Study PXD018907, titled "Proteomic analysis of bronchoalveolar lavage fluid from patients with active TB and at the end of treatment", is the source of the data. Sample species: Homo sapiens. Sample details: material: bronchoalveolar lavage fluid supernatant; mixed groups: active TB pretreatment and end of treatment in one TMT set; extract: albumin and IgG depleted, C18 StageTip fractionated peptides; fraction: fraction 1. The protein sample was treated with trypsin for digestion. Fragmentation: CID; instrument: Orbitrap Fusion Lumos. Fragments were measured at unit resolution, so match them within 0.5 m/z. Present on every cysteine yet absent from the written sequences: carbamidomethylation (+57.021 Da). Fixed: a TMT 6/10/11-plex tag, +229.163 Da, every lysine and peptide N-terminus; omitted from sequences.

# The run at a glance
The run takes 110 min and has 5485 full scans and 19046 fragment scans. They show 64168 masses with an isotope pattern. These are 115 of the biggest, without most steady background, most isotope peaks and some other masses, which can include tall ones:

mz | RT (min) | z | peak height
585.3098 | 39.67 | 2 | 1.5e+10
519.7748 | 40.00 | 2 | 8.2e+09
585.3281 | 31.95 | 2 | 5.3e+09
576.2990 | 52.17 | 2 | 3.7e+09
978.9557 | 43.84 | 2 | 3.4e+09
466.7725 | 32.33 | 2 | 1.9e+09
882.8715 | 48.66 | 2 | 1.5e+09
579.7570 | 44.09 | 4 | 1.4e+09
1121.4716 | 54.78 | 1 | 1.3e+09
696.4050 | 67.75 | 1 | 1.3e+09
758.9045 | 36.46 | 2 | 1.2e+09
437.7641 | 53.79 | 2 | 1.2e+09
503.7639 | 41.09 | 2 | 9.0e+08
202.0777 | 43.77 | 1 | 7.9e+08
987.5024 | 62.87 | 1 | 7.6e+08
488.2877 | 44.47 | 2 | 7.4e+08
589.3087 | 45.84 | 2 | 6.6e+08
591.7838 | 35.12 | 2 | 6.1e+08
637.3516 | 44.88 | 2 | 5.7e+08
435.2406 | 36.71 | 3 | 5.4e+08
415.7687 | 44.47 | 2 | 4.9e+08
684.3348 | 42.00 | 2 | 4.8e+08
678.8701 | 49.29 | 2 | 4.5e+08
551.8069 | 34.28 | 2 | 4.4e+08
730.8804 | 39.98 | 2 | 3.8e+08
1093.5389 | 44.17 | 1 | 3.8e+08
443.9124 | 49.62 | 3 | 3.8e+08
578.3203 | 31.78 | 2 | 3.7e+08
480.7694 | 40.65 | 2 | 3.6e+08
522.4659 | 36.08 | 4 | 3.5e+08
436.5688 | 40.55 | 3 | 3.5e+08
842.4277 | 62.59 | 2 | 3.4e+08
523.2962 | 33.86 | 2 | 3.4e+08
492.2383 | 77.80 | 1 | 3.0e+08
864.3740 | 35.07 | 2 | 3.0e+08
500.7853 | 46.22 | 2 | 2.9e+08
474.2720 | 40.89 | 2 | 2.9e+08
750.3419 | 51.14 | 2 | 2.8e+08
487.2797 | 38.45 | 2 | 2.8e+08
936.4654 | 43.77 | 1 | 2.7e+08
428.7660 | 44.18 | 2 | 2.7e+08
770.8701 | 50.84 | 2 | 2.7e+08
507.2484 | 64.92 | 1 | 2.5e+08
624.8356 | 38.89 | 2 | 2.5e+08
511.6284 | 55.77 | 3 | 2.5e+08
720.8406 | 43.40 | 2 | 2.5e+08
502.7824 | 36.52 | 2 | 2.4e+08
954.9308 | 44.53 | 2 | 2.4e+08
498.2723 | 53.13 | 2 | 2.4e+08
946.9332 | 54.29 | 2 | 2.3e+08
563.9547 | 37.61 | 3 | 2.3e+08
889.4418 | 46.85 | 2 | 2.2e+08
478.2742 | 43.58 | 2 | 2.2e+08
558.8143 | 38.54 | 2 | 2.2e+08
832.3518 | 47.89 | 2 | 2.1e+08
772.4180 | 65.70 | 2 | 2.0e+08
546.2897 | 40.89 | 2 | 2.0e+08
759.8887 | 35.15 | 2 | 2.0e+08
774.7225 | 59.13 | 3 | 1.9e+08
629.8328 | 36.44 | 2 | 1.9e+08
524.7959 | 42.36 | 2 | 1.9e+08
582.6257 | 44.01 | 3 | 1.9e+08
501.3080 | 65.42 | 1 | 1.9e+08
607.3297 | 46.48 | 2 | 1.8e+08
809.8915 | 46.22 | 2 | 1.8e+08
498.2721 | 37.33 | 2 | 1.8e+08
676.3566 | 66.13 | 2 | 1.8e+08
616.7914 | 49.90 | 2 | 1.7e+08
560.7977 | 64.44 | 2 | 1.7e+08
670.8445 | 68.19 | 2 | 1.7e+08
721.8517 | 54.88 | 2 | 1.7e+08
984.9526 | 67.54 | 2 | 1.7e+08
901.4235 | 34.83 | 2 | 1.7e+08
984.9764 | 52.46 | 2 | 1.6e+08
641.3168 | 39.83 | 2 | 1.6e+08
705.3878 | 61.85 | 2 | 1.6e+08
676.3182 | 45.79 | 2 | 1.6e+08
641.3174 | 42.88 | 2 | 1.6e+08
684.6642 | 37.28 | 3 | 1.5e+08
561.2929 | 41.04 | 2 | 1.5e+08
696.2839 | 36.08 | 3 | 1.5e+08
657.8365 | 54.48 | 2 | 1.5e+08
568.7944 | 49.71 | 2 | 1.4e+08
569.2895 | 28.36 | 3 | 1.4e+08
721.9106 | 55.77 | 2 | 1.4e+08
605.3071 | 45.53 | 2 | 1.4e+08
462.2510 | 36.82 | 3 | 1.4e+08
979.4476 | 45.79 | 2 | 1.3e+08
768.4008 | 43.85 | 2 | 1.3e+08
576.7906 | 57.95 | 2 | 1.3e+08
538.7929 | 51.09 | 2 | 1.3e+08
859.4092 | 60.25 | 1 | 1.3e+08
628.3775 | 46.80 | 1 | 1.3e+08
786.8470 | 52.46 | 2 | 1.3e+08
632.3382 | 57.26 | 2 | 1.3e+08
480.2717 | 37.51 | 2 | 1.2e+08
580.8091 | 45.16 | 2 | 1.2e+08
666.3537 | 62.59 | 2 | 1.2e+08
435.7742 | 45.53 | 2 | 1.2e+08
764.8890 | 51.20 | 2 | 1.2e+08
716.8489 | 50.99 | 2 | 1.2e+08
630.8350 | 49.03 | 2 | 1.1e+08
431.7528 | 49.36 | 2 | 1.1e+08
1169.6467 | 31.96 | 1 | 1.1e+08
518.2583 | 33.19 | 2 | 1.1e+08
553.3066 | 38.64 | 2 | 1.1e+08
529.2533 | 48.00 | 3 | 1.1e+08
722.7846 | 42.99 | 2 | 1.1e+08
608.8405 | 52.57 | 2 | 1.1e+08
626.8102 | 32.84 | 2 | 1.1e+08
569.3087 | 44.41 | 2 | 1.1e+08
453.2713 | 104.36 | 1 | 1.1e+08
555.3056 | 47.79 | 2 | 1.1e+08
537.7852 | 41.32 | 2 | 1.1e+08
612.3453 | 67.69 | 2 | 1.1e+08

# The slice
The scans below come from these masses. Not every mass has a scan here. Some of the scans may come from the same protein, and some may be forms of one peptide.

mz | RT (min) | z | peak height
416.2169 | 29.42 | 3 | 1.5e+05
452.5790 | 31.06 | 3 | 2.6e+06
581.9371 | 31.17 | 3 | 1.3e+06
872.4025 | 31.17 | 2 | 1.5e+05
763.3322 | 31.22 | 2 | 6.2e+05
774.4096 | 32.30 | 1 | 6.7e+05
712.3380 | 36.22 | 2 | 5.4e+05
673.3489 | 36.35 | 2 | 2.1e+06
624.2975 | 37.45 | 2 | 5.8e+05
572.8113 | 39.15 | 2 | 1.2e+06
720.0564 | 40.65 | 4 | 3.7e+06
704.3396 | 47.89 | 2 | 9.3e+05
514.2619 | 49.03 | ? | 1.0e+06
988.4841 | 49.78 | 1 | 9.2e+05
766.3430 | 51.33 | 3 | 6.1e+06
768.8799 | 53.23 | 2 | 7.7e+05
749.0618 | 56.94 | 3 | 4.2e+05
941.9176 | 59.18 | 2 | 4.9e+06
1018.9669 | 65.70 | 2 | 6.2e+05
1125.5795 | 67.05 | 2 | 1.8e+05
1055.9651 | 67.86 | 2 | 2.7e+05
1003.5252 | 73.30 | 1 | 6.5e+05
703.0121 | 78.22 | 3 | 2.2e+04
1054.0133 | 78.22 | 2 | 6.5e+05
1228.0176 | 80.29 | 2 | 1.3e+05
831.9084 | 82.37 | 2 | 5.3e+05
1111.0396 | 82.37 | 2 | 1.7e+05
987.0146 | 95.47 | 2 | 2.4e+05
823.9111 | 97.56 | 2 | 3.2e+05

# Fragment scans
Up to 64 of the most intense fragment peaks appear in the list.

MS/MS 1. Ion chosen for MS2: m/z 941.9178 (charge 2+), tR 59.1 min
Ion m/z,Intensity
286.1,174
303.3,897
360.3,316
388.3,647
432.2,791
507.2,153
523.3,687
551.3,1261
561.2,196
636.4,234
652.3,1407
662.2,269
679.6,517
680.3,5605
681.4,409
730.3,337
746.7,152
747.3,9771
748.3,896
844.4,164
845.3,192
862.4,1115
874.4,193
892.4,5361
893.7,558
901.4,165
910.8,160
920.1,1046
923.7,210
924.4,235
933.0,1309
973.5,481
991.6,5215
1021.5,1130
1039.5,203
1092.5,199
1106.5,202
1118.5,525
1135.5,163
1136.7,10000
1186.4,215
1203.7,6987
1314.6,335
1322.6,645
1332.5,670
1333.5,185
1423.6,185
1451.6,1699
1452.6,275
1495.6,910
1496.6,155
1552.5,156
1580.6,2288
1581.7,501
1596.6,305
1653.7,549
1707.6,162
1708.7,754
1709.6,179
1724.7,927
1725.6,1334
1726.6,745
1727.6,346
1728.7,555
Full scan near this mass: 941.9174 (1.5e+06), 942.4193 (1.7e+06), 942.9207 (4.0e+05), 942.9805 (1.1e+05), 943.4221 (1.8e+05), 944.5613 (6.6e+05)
Rank 1: GTYEPDEDWEEQR
Assignment confidence: 0.99
Peak identities:
y(2)-NH3: 286.1
y(2): 303.3
a(2): 360.3
b(2): 388.3
y(3): 432.2
a(3): 523.3
b(3): 551.3
y(4): 561.2
a(4): 652.3
b(4): 680.3
b(4)+i: 681.4
y(5)-NH3: 730.3
y(5): 747.3
y(6)-H2O: 844.4
y(6)-NH3: 845.3
y(6): 862.4
b(6)-H2O: 874.4
b(6): 892.4
precursor-H2O^2: 933.0
y(7)-H2O: 973.5
y(7): 991.6
b(7): 1021.5
y(8): 1106.5
b(8)-H2O: 1118.5
b(8): 1136.7
y(9)-NH3: 1186.4
y(9): 1203.7
y(10)-H2O: 1314.6
b(9): 1322.6
y(10): 1332.5
y(10)+i: 1333.5
b(10): 1451.6
b(10)+i: 1452.6
y(11): 1495.6
y(11)+i: 1496.6
b(11): 1580.6
b(11)+i: 1581.7
y(12): 1596.6
b(12): 1708.7
b(12)+i: 1709.6

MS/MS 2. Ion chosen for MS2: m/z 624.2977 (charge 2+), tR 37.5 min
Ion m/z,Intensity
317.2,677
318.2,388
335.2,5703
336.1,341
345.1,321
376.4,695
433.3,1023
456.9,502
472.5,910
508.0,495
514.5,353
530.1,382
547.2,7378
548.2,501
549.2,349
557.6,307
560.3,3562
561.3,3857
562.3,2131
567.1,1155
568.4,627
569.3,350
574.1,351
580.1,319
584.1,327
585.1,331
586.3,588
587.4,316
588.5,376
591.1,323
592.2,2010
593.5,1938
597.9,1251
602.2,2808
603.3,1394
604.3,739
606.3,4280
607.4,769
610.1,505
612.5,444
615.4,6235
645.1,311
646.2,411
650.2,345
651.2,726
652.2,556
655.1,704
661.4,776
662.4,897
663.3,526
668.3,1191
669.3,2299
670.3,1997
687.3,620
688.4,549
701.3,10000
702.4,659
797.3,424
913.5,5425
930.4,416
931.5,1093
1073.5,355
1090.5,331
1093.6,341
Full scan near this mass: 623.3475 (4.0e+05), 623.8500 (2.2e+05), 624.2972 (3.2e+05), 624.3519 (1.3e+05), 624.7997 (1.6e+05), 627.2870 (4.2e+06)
Rank 1: LENDPDCR
Assignment confidence: 0.98
Peak identities:
y(2)-H2O: 317.2
y(2): 335.2
y(3)-NH3: 433.3
b(2): 472.5
y(4): 547.2
y(4)+i: 548.2
b(3): 586.3
precursor-H2O^2: 615.4
y(5): 662.4
b(4): 701.3
b(4)+i: 702.4
b(6): 913.5
b(7): 1073.5

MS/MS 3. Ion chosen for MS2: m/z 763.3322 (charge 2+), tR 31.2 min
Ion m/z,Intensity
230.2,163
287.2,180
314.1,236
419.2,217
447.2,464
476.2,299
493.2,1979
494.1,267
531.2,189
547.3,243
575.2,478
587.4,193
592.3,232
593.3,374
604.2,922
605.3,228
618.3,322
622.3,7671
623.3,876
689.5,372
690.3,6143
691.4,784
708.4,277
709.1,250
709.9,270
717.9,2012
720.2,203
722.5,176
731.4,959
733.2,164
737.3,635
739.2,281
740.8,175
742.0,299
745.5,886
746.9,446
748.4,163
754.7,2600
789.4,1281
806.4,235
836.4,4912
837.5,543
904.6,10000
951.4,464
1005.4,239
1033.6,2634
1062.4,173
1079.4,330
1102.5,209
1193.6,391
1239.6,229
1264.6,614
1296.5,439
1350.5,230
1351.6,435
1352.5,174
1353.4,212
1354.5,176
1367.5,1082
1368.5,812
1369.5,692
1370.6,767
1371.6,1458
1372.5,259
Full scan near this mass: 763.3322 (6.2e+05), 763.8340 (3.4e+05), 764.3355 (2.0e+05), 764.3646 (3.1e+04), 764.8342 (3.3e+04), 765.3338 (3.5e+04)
Rank 1: GCQDVDECASR
Assignment confidence: 0.99
Peak identities:
b(1): 287.2
a(2): 419.2
b(2): 447.2
y(4): 493.2
y(4)+i: 494.1
a(3): 547.3
b(3): 575.2
y(5)-H2O: 604.2
y(5): 622.3
y(5)+i: 623.3
b(4): 690.3
b(4)+i: 691.4
y(6)-NH3: 720.2
y(6): 737.3
b(5): 789.4
y(7): 836.4
y(7)+i: 837.5
b(6): 904.6
y(8): 951.4
b(7): 1033.6
y(9)-NH3: 1062.4
y(9): 1079.4
b(8): 1193.6
y(10): 1239.6
b(9): 1264.6
b(10): 1351.6
b(10)+i: 1352.5

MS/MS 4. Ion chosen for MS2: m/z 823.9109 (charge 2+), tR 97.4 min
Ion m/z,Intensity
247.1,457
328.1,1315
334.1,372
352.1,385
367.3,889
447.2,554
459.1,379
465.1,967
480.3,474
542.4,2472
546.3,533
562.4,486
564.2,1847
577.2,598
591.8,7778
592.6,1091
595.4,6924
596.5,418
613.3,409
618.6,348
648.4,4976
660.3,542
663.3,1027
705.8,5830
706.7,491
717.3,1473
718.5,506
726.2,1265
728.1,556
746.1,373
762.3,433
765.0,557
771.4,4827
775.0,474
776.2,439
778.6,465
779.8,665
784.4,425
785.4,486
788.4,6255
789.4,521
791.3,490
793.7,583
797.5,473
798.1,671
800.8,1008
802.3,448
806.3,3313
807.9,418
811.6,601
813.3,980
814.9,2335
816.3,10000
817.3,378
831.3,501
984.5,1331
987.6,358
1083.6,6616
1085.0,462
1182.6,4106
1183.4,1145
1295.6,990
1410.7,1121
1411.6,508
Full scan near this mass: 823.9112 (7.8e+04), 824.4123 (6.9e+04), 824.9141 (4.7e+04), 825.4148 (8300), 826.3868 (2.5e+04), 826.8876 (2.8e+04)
Rank 1: GDEEGVPAVVIDMS
Assignment confidence: 0.99
Peak identities:
y(3)-H2O: 334.1
y(3): 352.1
y(4)-H2O: 447.2
y(4): 465.1
y(5)-H2O: 546.3
y(5): 564.2
b(4): 660.3
y(6): 663.3
b(5): 717.3
a(6): 788.4
y(8)-H2O: 813.3
precursor-H2O^2: 814.9
b(6): 816.3
b(6)+i: 817.3
y(8): 831.3
b(8): 984.5
y(10): 987.6
b(9): 1083.6
b(10): 1182.6
b(10)+i: 1183.4
b(11): 1295.6
b(12): 1410.7
b(12)+i: 1411.6

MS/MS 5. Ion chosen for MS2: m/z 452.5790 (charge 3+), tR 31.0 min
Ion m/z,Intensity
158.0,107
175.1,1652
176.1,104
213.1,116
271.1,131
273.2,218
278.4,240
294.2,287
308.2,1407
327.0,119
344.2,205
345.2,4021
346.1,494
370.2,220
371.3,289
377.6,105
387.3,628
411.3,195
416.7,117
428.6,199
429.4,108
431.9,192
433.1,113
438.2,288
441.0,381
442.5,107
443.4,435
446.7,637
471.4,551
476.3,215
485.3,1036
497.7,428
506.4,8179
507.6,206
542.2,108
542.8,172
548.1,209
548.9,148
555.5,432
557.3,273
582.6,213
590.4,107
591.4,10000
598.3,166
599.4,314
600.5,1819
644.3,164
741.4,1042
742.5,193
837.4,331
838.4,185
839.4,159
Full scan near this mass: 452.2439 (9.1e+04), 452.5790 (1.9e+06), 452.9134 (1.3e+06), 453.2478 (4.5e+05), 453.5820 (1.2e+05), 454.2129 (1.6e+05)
Rank 1: N[Deamidated]NRPSGIPDR
Assignment confidence: 0.80
Alternatives: NN[Deamidated]RPSGIPDR (0.15)
The peaks do not settle the modification site.
Peak identities, assuming the first:
y(1): 175.1
y(2)-NH3: 273.2
b(3)^2: 308.2
b(1): 345.2
y(3)-NH3: 370.2
y(7)^2: 371.3
y(3): 387.3
b(7)-H2O^2: 476.3
b(7)^2: 485.3
y(9)^2: 506.4
y(5): 557.3
b(9)^2: 591.4
y(6): 644.3
y(7): 741.4
y(7)+i: 742.5

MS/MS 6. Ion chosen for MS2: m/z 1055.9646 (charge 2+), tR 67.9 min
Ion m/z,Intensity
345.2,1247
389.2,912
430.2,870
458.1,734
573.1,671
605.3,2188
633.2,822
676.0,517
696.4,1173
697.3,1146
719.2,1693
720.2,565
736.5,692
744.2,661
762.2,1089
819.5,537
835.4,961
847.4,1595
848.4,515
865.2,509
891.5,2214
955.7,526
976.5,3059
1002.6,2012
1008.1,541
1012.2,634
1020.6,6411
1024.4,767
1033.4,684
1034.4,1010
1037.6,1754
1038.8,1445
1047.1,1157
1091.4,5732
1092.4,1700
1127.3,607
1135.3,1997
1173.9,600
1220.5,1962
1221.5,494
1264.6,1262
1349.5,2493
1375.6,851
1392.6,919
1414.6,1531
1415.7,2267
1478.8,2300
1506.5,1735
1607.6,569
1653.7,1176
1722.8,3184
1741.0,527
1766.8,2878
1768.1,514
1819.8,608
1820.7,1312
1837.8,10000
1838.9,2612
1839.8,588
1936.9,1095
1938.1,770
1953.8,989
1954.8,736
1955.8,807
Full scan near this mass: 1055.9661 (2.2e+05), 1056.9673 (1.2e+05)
Rank 1: DLFNQEDEEEEDDVR
Assignment confidence: 0.99
Peak identities:
b(1): 345.2
y(3): 389.2
a(2): 430.2
b(2): 458.1
b(3): 605.3
y(5): 633.2
b(4): 719.2
b(4)+i: 720.2
y(6)-H2O: 744.2
y(6): 762.2
a(5): 819.5
b(5): 847.4
b(5)+i: 848.4
y(7): 891.5
b(6): 976.5
y(8): 1020.6
precursor-H2O^2: 1047.1
b(7): 1091.4
b(7)+i: 1092.4
y(9): 1135.3
b(8): 1220.5
b(8)+i: 1221.5
y(10): 1264.6
b(9): 1349.5
y(11)-NH3: 1375.6
y(11): 1392.6
b(10): 1478.8
y(12): 1506.5
b(11): 1607.6
y(13): 1653.7
b(12): 1722.8
y(14): 1766.8
b(13)-H2O: 1819.8
b(13)-NH3: 1820.7
b(13): 1837.8
b(13)+i: 1838.9
b(14): 1936.9
b(14)+i: 1938.1

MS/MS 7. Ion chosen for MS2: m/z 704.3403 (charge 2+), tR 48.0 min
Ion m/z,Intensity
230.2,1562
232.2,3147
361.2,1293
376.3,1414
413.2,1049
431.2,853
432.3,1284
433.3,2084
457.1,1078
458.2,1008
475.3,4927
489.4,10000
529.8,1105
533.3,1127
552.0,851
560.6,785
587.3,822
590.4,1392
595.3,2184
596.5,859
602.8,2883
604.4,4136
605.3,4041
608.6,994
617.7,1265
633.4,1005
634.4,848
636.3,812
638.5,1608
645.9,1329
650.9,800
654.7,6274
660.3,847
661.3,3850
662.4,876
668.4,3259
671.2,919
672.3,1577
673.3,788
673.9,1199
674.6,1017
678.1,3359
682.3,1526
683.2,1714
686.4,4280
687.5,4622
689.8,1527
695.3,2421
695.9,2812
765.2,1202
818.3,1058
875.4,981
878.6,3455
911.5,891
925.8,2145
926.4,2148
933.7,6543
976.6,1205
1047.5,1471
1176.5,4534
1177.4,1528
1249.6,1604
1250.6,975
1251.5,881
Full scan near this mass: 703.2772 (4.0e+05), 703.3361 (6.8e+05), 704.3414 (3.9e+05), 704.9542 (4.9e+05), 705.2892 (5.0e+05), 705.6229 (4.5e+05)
Rank 1: MATGDLDQDGR
Assignment confidence: 0.99
Peak identities:
y(2): 232.2
b(1): 361.2
b(2): 432.3
y(4): 475.3
b(3): 533.3
b(4): 590.4
precursor-H2O^2: 695.3
y(7) or b(6): 818.3
y(8): 875.4
b(7): 933.7
y(9): 976.6
y(10): 1047.5
b(9): 1176.5
b(9)+i: 1177.4

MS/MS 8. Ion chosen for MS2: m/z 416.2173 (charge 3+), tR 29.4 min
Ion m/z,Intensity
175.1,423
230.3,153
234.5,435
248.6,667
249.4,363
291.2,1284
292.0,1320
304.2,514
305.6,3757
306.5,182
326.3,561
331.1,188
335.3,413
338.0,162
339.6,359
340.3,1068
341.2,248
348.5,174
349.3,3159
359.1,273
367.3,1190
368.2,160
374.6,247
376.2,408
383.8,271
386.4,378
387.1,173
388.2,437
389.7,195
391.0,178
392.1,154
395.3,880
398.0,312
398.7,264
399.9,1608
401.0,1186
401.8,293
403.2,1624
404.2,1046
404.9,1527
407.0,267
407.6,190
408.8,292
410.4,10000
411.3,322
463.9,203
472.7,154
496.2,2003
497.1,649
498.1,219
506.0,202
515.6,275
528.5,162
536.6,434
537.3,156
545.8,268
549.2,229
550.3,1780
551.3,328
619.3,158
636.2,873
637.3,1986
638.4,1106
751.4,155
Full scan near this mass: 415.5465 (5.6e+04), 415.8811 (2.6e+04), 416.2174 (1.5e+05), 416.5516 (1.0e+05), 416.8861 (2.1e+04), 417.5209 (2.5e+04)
Rank 1: EHNSFVER
Assignment confidence: 0.99
Peak identities:
y(1): 175.1
y(2): 304.2
b(3)^2: 305.6
b(4)-H2O^2: 340.3
b(4)^2: 349.3
y(6)-H2O^2: 367.3
y(6)^2: 376.2
y(3): 403.2
precursor-H2O^3: 410.4
b(2): 496.2
b(2)+i: 497.1
y(4): 550.3
y(4)+i: 551.3
y(5): 637.3
y(6): 751.4

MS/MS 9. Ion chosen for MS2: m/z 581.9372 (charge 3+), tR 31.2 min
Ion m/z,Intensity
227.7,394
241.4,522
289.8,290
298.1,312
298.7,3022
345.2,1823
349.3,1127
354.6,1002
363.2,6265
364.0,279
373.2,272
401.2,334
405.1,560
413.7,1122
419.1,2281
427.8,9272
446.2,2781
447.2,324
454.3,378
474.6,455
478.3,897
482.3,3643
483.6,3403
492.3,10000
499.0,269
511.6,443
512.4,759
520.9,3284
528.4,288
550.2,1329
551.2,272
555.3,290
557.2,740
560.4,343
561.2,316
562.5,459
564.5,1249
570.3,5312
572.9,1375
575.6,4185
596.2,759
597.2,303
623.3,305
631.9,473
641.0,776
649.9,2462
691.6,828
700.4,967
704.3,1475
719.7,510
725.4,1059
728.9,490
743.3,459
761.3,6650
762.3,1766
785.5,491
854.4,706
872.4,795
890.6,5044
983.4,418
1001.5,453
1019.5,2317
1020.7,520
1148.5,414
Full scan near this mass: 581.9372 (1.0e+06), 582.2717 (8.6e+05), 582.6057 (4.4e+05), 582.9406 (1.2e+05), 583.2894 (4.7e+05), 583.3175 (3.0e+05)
Rank 1: DHNEEEGEETGLR
Assignment confidence: 0.99
Peak identities:
b(3)^2: 298.7
y(3) or b(1): 345.2
b(4)^2: 363.2
b(5)^2: 427.8
y(4): 446.2
y(4)+i: 447.2
a(2): 454.3
b(2): 482.3
b(6)^2: 492.3
b(7)^2: 520.9
y(5)-H2O: 557.2
b(3): 596.2
b(3)+i: 597.2
y(11)^2: 631.9
b(9)^2: 649.9
b(10)-H2O^2 or y(12)-H2O^2: 691.6
b(10)^2 or y(12)^2: 700.4
y(6): 704.3
b(4): 725.4
b(11)^2: 728.9
y(7): 761.3
y(7)+i: 762.3
b(12)^2: 785.5
b(5): 854.4
y(8)-H2O: 872.4
y(8): 890.6
b(6): 983.4
y(9): 1019.5
y(9)+i: 1020.7
y(10): 1148.5

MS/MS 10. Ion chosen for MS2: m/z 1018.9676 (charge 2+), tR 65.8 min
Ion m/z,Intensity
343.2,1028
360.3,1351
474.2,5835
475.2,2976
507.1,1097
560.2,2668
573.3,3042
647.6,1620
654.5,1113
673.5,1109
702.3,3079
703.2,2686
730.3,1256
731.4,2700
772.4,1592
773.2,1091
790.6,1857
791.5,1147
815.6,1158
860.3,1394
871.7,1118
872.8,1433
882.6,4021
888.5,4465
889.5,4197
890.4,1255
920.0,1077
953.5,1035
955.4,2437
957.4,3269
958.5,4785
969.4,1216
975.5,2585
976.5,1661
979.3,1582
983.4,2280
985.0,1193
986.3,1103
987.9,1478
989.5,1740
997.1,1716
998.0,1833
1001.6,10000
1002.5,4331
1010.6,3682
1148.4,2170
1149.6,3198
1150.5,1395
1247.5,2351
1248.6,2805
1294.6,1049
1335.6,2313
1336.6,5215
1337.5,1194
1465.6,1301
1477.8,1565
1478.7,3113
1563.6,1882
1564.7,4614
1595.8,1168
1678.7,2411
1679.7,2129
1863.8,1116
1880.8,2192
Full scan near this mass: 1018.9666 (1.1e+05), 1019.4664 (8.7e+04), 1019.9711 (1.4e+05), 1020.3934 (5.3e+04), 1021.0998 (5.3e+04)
Rank 1: EDVEGEEMVTEAEANR
Assignment confidence: 0.99
Peak identities:
y(3)-NH3: 343.2
y(3): 360.3
b(2): 474.2
y(5): 560.2
b(3): 573.3
b(4): 702.3
a(5): 731.4
y(7)-H2O: 772.4
y(7): 790.6
y(7)+i: 791.5
b(6): 888.5
y(8): 889.5
y(8)+i: 890.4
a(7): 989.5
b(8): 1148.4
y(10): 1149.6
y(10)+i: 1150.5
b(9): 1247.5
y(12): 1335.6
b(11): 1477.8
y(14): 1563.6
y(15): 1678.7
y(15)+i: 1679.7

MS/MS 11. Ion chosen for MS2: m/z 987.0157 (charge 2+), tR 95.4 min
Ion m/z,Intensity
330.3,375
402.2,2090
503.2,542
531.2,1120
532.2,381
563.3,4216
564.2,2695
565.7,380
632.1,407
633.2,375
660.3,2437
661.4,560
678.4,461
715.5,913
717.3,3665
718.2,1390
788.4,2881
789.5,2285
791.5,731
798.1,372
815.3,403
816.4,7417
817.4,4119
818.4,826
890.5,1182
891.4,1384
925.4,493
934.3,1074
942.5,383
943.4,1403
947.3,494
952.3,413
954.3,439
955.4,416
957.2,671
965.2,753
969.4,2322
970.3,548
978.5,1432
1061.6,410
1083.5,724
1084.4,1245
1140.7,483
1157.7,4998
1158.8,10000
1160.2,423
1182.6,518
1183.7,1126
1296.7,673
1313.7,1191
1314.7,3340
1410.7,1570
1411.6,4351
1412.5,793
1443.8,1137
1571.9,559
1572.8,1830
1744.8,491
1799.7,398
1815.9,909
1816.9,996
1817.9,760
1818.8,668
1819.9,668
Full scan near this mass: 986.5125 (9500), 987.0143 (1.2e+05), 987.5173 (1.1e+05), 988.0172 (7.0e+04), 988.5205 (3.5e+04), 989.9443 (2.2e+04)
Compared with scan 4, the neutral mass is about 326.21 Da heavier. The peaks in common include scan 4's b(4), b(5), b(6), b(9), b(10) and b(12). Moved by the same mass: scan 4's y(3) to 678.4 (y(6) here), y(4) to 791.5 (y(7) here), y(5) to 890.5 (y(8) here), y(8) to 1157.7 (y(11) here), y(10) to 1313.7 (y(13) here).
Rank 1: GDEEGVPAVVIDMSGLR
Assignment confidence: 0.99
Peak identities:
b(2): 402.2
a(3): 503.2
b(3): 531.2
b(3)+i: 532.2
y(5): 563.3
b(4): 660.3
b(4)+i: 661.4
y(6): 678.4
b(5): 717.3
b(5)+i: 718.2
a(6): 788.4
y(7): 791.5
b(6): 816.4
b(6)+i: 817.4
y(8): 890.5
b(9): 1083.5
y(11)-NH3: 1140.7
y(11): 1157.7
b(10): 1182.6
y(13)-NH3: 1296.7
y(13): 1313.7
b(12): 1410.7
y(15): 1571.9

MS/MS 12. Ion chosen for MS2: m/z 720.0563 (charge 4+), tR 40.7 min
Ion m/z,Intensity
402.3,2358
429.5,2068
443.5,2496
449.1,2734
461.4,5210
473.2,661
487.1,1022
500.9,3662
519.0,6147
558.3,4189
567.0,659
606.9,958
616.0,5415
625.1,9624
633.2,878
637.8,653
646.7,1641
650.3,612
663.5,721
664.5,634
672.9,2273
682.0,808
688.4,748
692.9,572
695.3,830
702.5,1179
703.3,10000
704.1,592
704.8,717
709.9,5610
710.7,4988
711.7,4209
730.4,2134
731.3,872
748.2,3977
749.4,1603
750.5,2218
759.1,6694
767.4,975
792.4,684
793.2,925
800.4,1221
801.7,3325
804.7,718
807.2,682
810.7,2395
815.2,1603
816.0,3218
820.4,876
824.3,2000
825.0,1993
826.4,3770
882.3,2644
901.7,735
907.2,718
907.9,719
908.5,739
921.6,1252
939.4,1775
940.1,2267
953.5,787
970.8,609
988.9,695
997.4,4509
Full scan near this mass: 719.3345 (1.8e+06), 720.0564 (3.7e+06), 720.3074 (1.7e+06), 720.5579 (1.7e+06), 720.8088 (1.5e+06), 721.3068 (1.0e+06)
Rank 1: GDACDHDDDNDGIPDDKDNCR
Assignment confidence: 0.99
Peak identities:
b(2): 402.3
b(6)^2: 443.5
y(3): 449.1
y(5)^2: 461.4
b(3): 473.2
b(7)^2: 500.9
y(6)^2: 519.0
b(8)^2: 558.3
b(9)^2: 616.0
y(8)^2: 625.1
b(4): 633.2
b(10)^2: 672.9
y(10)^2: 709.9
b(11)^2 or b(5)-H2O: 730.4
b(5): 748.2
b(5)+i: 749.4
b(12)^2: 759.1
y(11)^2: 767.4
y(12)^2: 824.3
y(13)^2: 882.3
y(5) or b(15)^2: 921.6
y(14)^2: 939.4
y(15)^2: 997.4

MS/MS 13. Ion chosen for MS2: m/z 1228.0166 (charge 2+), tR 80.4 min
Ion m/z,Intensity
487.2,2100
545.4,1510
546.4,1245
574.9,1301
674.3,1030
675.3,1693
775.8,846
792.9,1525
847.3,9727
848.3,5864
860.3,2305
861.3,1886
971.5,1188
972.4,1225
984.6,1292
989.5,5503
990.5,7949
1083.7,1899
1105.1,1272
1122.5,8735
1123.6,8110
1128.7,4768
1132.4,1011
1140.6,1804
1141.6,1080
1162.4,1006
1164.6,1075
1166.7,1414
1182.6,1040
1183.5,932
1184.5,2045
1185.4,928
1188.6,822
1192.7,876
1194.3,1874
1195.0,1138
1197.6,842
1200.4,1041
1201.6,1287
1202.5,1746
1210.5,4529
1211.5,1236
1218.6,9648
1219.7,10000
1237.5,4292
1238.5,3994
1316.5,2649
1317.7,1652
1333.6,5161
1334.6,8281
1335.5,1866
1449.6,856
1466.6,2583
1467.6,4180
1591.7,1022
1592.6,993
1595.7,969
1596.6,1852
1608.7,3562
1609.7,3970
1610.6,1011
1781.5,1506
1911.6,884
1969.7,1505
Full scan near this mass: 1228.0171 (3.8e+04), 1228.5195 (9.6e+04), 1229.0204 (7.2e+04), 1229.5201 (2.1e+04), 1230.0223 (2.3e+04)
Rank 1: AWSTGDCDN[Deamidated]GGDEWEQEIR
Assignment confidence: 0.99
Peak identities:
b(2): 487.2
y(4): 545.4
y(5): 674.3
b(4): 675.3
b(6): 847.3
b(6)+i: 848.3
y(6): 860.3
y(7)-H2O: 971.5
y(7)-NH3: 972.4
y(7): 989.5
b(8): 1122.5
y(10)-NH3: 1201.6
y(10): 1218.6
b(9): 1237.5
b(9)+i: 1238.5
y(11)-NH3: 1316.5
y(11)-NH3+i: 1317.7
y(11): 1333.6
b(12)-NH3: 1449.6
b(12): 1466.6
y(13)-NH3: 1591.7
y(13)-NH3+i: 1592.6
b(13): 1595.7
y(13): 1608.7
y(13)+i: 1609.7

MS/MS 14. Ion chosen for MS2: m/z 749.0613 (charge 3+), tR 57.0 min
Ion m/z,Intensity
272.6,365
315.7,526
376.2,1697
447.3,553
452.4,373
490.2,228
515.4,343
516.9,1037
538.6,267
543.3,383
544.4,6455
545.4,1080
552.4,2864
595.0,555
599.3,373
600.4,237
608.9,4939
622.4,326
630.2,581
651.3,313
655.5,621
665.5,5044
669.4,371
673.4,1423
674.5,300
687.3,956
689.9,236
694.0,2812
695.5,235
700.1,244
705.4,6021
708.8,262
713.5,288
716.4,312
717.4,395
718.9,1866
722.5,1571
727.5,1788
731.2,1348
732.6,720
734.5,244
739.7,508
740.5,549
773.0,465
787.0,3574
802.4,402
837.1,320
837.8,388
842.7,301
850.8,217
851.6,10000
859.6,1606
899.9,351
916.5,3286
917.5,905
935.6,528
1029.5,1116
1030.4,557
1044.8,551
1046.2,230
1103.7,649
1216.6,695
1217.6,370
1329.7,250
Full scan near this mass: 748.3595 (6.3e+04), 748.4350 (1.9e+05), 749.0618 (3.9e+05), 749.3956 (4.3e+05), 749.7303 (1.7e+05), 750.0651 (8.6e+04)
Rank 1: REDGSEEAILGGEEPAK
Assignment confidence: 0.99
Peak identities:
b(3)^2: 315.7
y(1): 376.2
y(2): 447.3
b(6)^2: 452.4
b(7)^2: 516.9
y(3): 544.4
y(3)+i: 545.4
b(8)^2: 552.4
b(9)^2: 608.9
b(3): 630.2
y(4)-H2O: 655.5
b(10)^2: 665.5
b(4)-H2O: 669.4
y(4): 673.4
y(4)+i: 674.5
b(4): 687.3
b(11)^2: 694.0
b(12)^2: 722.5
y(12)-H2O^2: 727.5
b(13)^2: 787.0
y(5): 802.4
b(14)^2: 851.6
y(6): 859.6
b(15)^2: 899.9
y(7): 916.5
y(7)+i: 917.5
b(16)^2: 935.6
y(8): 1029.5
y(8)+i: 1030.4
b(9): 1216.6
b(9)+i: 1217.6
b(10): 1329.7

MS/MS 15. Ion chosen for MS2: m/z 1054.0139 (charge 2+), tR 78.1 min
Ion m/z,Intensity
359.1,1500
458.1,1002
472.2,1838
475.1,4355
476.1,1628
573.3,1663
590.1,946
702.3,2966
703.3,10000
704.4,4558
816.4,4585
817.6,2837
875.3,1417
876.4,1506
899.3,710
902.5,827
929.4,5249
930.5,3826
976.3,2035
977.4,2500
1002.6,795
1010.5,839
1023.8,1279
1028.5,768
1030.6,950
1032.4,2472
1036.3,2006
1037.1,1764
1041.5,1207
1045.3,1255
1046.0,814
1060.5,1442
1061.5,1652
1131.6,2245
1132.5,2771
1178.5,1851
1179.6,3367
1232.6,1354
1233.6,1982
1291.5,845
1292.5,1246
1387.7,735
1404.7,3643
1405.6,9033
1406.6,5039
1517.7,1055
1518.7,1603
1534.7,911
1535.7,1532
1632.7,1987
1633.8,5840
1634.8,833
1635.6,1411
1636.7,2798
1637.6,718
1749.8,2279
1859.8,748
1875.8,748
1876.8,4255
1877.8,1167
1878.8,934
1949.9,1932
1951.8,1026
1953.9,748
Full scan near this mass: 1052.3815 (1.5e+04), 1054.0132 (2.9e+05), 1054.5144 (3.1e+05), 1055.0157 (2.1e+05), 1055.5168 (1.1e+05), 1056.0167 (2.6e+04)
Relative to scan 7, this peptide measures about 699.35 Da heavier. Shared peaks include that scan's y(4), y(8) and y(9). Shifted by that mass: that scan's b(1) to 1060.5 (b(7) here), b(2) to 1131.6 (b(8) here), b(3) to 1232.6 (b(9) here), b(7) to 1632.7 (b(13) here), b(9) to 1875.8 (b(15) here).
Rank 1: EITENLMATGDLDQDGR
Assignment confidence: 0.99
Peak identities:
b(1): 359.1
y(4)-NH3: 458.1
b(2): 472.2
y(4): 475.1
y(4)+i: 476.1
b(3): 573.3
y(5): 590.1
b(4): 702.3
y(6): 703.3
y(6)+i: 704.4
b(5): 816.4
b(5)+i: 817.6
y(8): 875.3
b(6): 929.4
b(6)+i: 930.5
y(9): 976.3
b(7): 1060.5
b(8): 1131.6
y(11): 1178.5
b(9): 1232.6
y(12): 1291.5
b(11): 1404.7
y(13): 1405.6
y(13)+i: 1406.6
b(12): 1517.7
y(14): 1534.7
b(13): 1632.7
y(15): 1635.6
b(15): 1875.8

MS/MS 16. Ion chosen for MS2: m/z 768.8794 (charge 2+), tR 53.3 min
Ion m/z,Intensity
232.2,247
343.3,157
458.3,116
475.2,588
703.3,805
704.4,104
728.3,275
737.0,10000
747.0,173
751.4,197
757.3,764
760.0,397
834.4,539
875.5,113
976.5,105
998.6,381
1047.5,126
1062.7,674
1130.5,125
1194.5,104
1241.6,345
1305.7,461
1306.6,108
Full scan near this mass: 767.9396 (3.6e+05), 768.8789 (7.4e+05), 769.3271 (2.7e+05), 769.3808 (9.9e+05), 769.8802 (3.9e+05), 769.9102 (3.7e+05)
Relative to scan 7, this peptide measures about 129.08 Da heavier. The peaks in common include that scan's y(2), y(4) and y(10). Moved by the same mass: that scan's b(7) to 1062.7 (b(8) here), b(9) to 1305.7 (b(10) here).
Rank 1: LM[Oxidation]ATGDLDQDGR
Assignment confidence: 0.99
Peak identities:
y(2): 232.2
b(1): 343.3
y(4): 475.2
y(6): 703.3
y(6)+i: 704.4
precursor-H2O^2: 760.0
b(6): 834.4
y(10): 1047.5
b(8): 1062.7
b(10): 1305.7
b(10)+i: 1306.6

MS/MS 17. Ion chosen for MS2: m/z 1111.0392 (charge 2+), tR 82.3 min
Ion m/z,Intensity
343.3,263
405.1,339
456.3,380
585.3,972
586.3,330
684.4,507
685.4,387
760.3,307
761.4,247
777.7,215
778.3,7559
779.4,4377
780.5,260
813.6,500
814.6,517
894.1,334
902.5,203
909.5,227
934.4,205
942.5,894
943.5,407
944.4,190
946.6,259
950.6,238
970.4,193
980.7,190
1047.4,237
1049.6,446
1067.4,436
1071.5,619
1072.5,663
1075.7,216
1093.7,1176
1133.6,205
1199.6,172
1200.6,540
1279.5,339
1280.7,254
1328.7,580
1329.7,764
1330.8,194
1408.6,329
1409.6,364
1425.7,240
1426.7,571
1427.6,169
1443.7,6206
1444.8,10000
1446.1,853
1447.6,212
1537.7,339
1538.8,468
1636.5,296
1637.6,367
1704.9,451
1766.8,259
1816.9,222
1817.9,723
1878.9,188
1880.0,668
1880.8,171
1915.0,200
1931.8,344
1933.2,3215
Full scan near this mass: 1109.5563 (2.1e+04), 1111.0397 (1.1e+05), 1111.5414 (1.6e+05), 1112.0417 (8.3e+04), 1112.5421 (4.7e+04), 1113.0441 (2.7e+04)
Rank 1: IIEVEEEQEDPYLN[Deamidated]DR
Assignment confidence: 0.75
Peak identities:
b(1): 343.3
y(3): 405.1
b(2): 456.3
b(3): 585.3
b(3)+i: 586.3
b(4): 684.4
y(6): 778.3
y(6)+i: 779.4
b(5): 813.6
b(6): 942.5
b(6)+i: 943.5
b(7): 1071.5
b(8): 1199.6
y(10): 1279.5
y(10)+i: 1280.7
b(9): 1328.7
y(11): 1408.6
b(10)-H2O: 1425.7
b(10)-NH3: 1426.7
b(10)-NH3+i: 1427.6
b(10): 1443.7
y(12): 1537.7
y(13): 1636.5
y(13)+i: 1637.6
b(13): 1816.9
b(14)-NH3: 1915.0

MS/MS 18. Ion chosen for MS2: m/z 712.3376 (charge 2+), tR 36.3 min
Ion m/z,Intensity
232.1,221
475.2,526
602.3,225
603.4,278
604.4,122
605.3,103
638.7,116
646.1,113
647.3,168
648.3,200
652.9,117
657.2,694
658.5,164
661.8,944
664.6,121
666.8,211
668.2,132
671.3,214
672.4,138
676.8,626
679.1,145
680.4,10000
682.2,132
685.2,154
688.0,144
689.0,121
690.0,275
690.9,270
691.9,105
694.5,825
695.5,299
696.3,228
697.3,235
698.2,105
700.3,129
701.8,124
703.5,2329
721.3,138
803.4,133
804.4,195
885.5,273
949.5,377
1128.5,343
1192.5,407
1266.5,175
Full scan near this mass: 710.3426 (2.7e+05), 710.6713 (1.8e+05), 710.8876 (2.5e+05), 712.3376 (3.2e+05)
Rank 1: M[Oxidation]ATGDLDQDGR
Assignment confidence: 0.35
Peak identities:
y(2): 232.1
y(4): 475.2
precursor-H2O^2: 703.5
b(5): 721.3
b(7): 949.5
b(9): 1192.5

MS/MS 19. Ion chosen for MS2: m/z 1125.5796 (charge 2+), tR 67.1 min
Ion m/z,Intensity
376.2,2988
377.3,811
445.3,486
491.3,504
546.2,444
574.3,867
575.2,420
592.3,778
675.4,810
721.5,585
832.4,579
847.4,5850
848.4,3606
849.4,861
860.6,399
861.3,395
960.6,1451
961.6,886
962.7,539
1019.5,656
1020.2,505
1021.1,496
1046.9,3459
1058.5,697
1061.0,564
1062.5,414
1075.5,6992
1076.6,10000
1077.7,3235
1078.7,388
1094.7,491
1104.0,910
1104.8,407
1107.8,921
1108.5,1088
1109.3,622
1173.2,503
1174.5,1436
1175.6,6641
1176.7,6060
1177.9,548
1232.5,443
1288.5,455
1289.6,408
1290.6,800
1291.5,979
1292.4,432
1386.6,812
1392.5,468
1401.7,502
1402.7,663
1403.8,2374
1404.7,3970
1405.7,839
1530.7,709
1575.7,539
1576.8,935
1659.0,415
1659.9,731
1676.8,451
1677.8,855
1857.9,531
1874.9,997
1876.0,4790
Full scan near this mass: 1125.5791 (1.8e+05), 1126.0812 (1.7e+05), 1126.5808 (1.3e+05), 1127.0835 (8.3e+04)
Rank 1: SQETGDLDVGGLQETDK
Assignment confidence: 0.99
Peak identities:
y(1): 376.2
y(1)+i: 377.3
b(2): 445.3
y(2): 491.3
a(3): 546.2
b(3): 574.3
y(3): 592.3
b(4): 675.4
y(4): 721.5
y(5)-NH3: 832.4
b(6): 847.4
b(6)+i: 848.4
y(5): 849.4
b(7): 960.6
b(7)+i: 961.6
y(7): 1019.5
b(8): 1075.5
y(8): 1076.6
y(8)+i: 1077.7
b(9): 1174.5
y(9): 1175.6
y(9)+i: 1176.7
b(11): 1288.5
b(11)+i: 1289.6
y(10): 1290.6
b(12): 1401.7
y(11): 1403.8
y(13): 1575.7
y(14)-NH3: 1659.9
y(14): 1676.8
b(16)-NH3: 1857.9
b(16): 1874.9

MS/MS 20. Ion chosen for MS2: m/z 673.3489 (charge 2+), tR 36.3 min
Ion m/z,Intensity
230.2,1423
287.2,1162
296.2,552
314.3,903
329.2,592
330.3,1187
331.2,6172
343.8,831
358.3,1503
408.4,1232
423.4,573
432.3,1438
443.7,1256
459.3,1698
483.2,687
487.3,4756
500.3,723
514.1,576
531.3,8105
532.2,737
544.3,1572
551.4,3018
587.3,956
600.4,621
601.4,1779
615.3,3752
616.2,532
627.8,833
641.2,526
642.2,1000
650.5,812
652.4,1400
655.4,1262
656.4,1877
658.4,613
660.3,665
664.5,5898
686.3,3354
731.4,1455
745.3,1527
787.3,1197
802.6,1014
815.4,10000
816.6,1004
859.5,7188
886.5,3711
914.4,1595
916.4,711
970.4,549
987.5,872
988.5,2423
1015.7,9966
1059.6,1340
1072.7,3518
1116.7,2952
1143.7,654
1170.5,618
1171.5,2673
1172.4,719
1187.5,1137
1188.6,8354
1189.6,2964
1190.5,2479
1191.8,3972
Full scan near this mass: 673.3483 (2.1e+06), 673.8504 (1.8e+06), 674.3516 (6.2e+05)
Rank 1: GAEGAAEAEGVR
Assignment confidence: 0.99
Peak identities:
b(1): 287.2
y(3)-NH3: 314.3
a(2): 330.3
y(3): 331.2
b(2): 358.3
a(3): 459.3
b(3): 487.3
y(5): 531.3
y(5)+i: 532.2
b(4): 544.3
b(5): 615.3
b(5)+i: 616.2
a(6): 658.4
y(6): 660.3
precursor-H2O^2: 664.5
b(6): 686.3
y(7): 731.4
y(8): 802.6
b(7): 815.4
b(7)+i: 816.6
y(9): 859.5
b(8): 886.5
y(10)-H2O: 970.4
y(10): 988.5
y(11): 1059.6
a(11): 1143.7
b(11): 1171.5
b(11)+i: 1172.4

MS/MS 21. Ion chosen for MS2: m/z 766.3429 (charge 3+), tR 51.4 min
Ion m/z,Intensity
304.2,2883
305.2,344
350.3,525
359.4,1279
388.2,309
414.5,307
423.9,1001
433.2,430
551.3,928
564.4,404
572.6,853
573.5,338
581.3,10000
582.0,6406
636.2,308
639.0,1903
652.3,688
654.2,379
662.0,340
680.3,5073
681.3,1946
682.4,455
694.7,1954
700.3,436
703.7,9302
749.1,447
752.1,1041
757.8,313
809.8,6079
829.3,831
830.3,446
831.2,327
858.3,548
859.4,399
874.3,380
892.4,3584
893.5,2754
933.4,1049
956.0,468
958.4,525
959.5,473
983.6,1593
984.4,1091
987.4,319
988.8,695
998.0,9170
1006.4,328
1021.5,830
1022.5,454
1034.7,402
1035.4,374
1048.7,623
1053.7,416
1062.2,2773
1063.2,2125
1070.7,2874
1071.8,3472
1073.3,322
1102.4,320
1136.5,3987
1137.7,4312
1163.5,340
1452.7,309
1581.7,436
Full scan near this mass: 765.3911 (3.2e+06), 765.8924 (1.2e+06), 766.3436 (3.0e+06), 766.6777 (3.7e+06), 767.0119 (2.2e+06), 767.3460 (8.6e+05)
Against scan 1, this peptide measures about 414.19 Da heavier. Shared peaks include scan 1's b(2), b(3), b(4), b(6), b(7) and b(8).
Rank 1: GTYEPDEDWEEQREER
Assignment confidence: 0.99
Peak identities:
y(2): 304.2
y(5)^2: 359.4
b(2): 388.2
y(6)^2: 423.9
y(3): 433.2
b(3): 551.3
y(8)-H2O^2 or y(8)-NH3^2: 572.6
y(8)^2: 581.3
y(9)^2: 639.0
a(4): 652.3
b(4): 680.3
b(4)+i: 681.3
y(10)-NH3^2 or y(10)-H2O^2: 694.7
y(5)-NH3: 700.3
y(10)^2: 703.7
y(12)^2: 809.8
y(6)-NH3: 829.3
y(6)-NH3+i: 830.3
b(6): 892.4
b(13)^2: 933.4
y(7)-NH3: 958.4
b(7): 1021.5
b(7)+i: 1022.5
b(15)^2: 1062.2
b(8): 1136.5

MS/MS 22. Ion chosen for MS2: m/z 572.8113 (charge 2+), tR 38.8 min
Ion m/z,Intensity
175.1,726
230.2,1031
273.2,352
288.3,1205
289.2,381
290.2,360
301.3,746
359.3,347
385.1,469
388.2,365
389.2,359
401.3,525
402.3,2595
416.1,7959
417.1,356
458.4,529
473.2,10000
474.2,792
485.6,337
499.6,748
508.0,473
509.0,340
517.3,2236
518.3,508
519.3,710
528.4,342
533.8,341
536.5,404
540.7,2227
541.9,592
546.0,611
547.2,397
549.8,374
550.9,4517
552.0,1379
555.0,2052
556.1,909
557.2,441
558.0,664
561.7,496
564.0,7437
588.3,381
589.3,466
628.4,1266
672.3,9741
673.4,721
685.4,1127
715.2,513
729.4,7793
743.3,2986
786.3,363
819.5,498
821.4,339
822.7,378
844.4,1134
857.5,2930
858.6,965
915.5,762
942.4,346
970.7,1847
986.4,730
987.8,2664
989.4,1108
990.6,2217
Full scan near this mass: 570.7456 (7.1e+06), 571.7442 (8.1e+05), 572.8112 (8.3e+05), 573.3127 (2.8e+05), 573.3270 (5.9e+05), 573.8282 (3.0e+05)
Rank 1: EGAADSPLR
Assignment confidence: 0.75
Alternatives: EVVDPSGGR (0.05)
The fragments do not clearly separate these candidates.
Peak identities, assuming the first:
y(1): 175.1
y(2): 288.3
b(1): 359.3
a(2): 388.2
b(2): 416.1
b(2)+i: 417.1
precursor-H2O^2: 564.0
b(5): 673.4
y(7): 729.4
b(7): 857.5
b(7)+i: 858.6
b(8): 970.7

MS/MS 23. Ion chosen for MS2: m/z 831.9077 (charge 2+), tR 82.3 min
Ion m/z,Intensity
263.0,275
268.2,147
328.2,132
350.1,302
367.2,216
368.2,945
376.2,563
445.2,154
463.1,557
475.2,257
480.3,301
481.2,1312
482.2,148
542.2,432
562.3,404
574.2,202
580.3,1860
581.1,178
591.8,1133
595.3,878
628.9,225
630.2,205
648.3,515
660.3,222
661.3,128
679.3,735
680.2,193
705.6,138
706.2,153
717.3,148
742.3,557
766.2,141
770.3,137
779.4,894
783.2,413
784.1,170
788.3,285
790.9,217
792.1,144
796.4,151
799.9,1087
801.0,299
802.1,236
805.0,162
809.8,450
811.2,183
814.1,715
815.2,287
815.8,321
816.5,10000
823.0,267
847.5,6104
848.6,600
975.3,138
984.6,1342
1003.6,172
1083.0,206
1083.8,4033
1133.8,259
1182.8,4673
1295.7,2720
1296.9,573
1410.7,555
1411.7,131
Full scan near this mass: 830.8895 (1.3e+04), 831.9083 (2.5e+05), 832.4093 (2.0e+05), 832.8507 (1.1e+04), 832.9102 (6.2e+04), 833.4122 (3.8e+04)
Against scan 4, the neutral mass is about 15.99 Da heavier. Shared peaks include scan 4's b(4), b(6), b(8), b(9), b(10), b(11) and b(12). Shifted by that mass: scan 4's y(3) to 368.2, y(4) to 481.2, y(5) to 580.3, y(6) to 679.3, y(8) to 847.5.
Rank 1: GDEEGVPAVVIDM[Oxidation]S
Assignment confidence: 0.99
Peak identities:
y(3)-H2O: 350.1
y(3): 368.2
y(4): 481.2
y(4)+i: 482.2
y(5)-H2O: 562.3
y(5): 580.3
y(5)+i: 581.1
b(4): 660.3
y(6): 679.3
y(6)+i: 680.2
b(6): 816.5
precursor-H2O^2: 823.0
y(8): 847.5
y(8)+i: 848.6
b(8): 984.6
b(9): 1083.8
b(10): 1182.8
b(11): 1295.7
b(11)+i: 1296.9
b(12): 1410.7
b(12)+i: 1411.7

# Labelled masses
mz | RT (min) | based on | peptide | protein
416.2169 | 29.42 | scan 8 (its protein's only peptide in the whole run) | EHNSFVER | PADI4 (rests on one peptide)
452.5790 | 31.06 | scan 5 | N[Deamidated]NRPSGIPDR (site uncertain) | IGLV3-19
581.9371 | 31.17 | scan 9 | DHNEEEGEETGLR | LRRFIP1
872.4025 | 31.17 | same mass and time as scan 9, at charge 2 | DHNEEEGEETGLR | LRRFIP1
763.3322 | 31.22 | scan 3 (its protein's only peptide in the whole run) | GCQDVDECASR | LTBP2 (rests on one peptide)
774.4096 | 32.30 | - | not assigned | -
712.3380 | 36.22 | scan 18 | M[Oxidation]ATGDLDQDGR (only a guess) | LCP1, if the peptide is right
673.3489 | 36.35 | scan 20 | GAEGAAEAEGVR | ERICH3
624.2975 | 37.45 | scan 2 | LENDPDCR | LCP1 (or a close relative)
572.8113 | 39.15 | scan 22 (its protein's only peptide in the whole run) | EGAADSPLR (uncertain) | LILRA3, if the peptide is right (rests on one peptide)
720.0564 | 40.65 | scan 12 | GDACDHDDDNDGIPDDKDNCR | THBS1
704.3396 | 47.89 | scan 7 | MATGDLDQDGR | LCP1
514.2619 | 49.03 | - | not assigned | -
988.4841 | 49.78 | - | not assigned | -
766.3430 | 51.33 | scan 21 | GTYEPDEDWEEQREER | AQP5
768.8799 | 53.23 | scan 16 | LM[Oxidation]ATGDLDQDGR | LCP1
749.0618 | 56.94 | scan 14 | REDGSEEAILGGEEPAK | ERICH3
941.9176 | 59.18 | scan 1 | GTYEPDEDWEEQR | AQP5
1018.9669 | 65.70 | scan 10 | EDVEGEEMVTEAEANR | ERICH3
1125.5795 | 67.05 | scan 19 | SQETGDLDVGGLQETDK | FBLN1
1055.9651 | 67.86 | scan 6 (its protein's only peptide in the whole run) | DLFNQEDEEEEDDVR | AK7 (rests on one peptide)
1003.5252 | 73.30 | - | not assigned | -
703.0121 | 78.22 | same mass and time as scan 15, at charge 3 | EITENLMATGDLDQDGR | LCP1
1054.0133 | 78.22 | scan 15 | EITENLMATGDLDQDGR | LCP1
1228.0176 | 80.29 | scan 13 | AWSTGDCDN[Deamidated]GGDEWEQEIR | CPPED1
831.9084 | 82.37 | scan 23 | GDEEGVPAVVIDM[Oxidation]S | LCP1
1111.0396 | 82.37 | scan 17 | IIEVEEEQEDPYLN[Deamidated]DR (uncertain) | FBLN1, if the peptide is right
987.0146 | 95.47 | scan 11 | GDEEGVPAVVIDMSGLR | LCP1
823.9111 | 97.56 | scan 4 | GDEEGVPAVVIDMS | LCP1

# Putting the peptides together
- Scans 1 and 21: 2 peptides of Aquaporin-5 (AQP5, P55064). These scans cover residues 241-256 of its 265 residues.
- Scans 2, 4, 7, 11, 15, 16 and 23: 6 peptides of Plastin-2 (LCP1, P13796). These scans cover residues 52-68, 134-141 and 310-326 of its 627 residues. 1 of the peptides could also come from a close relative. Scan 18 may belong here too.
- Scans 10, 14 and 20: 3 peptides of Glutamate-rich protein 3 (ERICH3, Q5RHP9). These scans cover residues 838-849, 966-982 and 1027-1042 of its 1530 residues.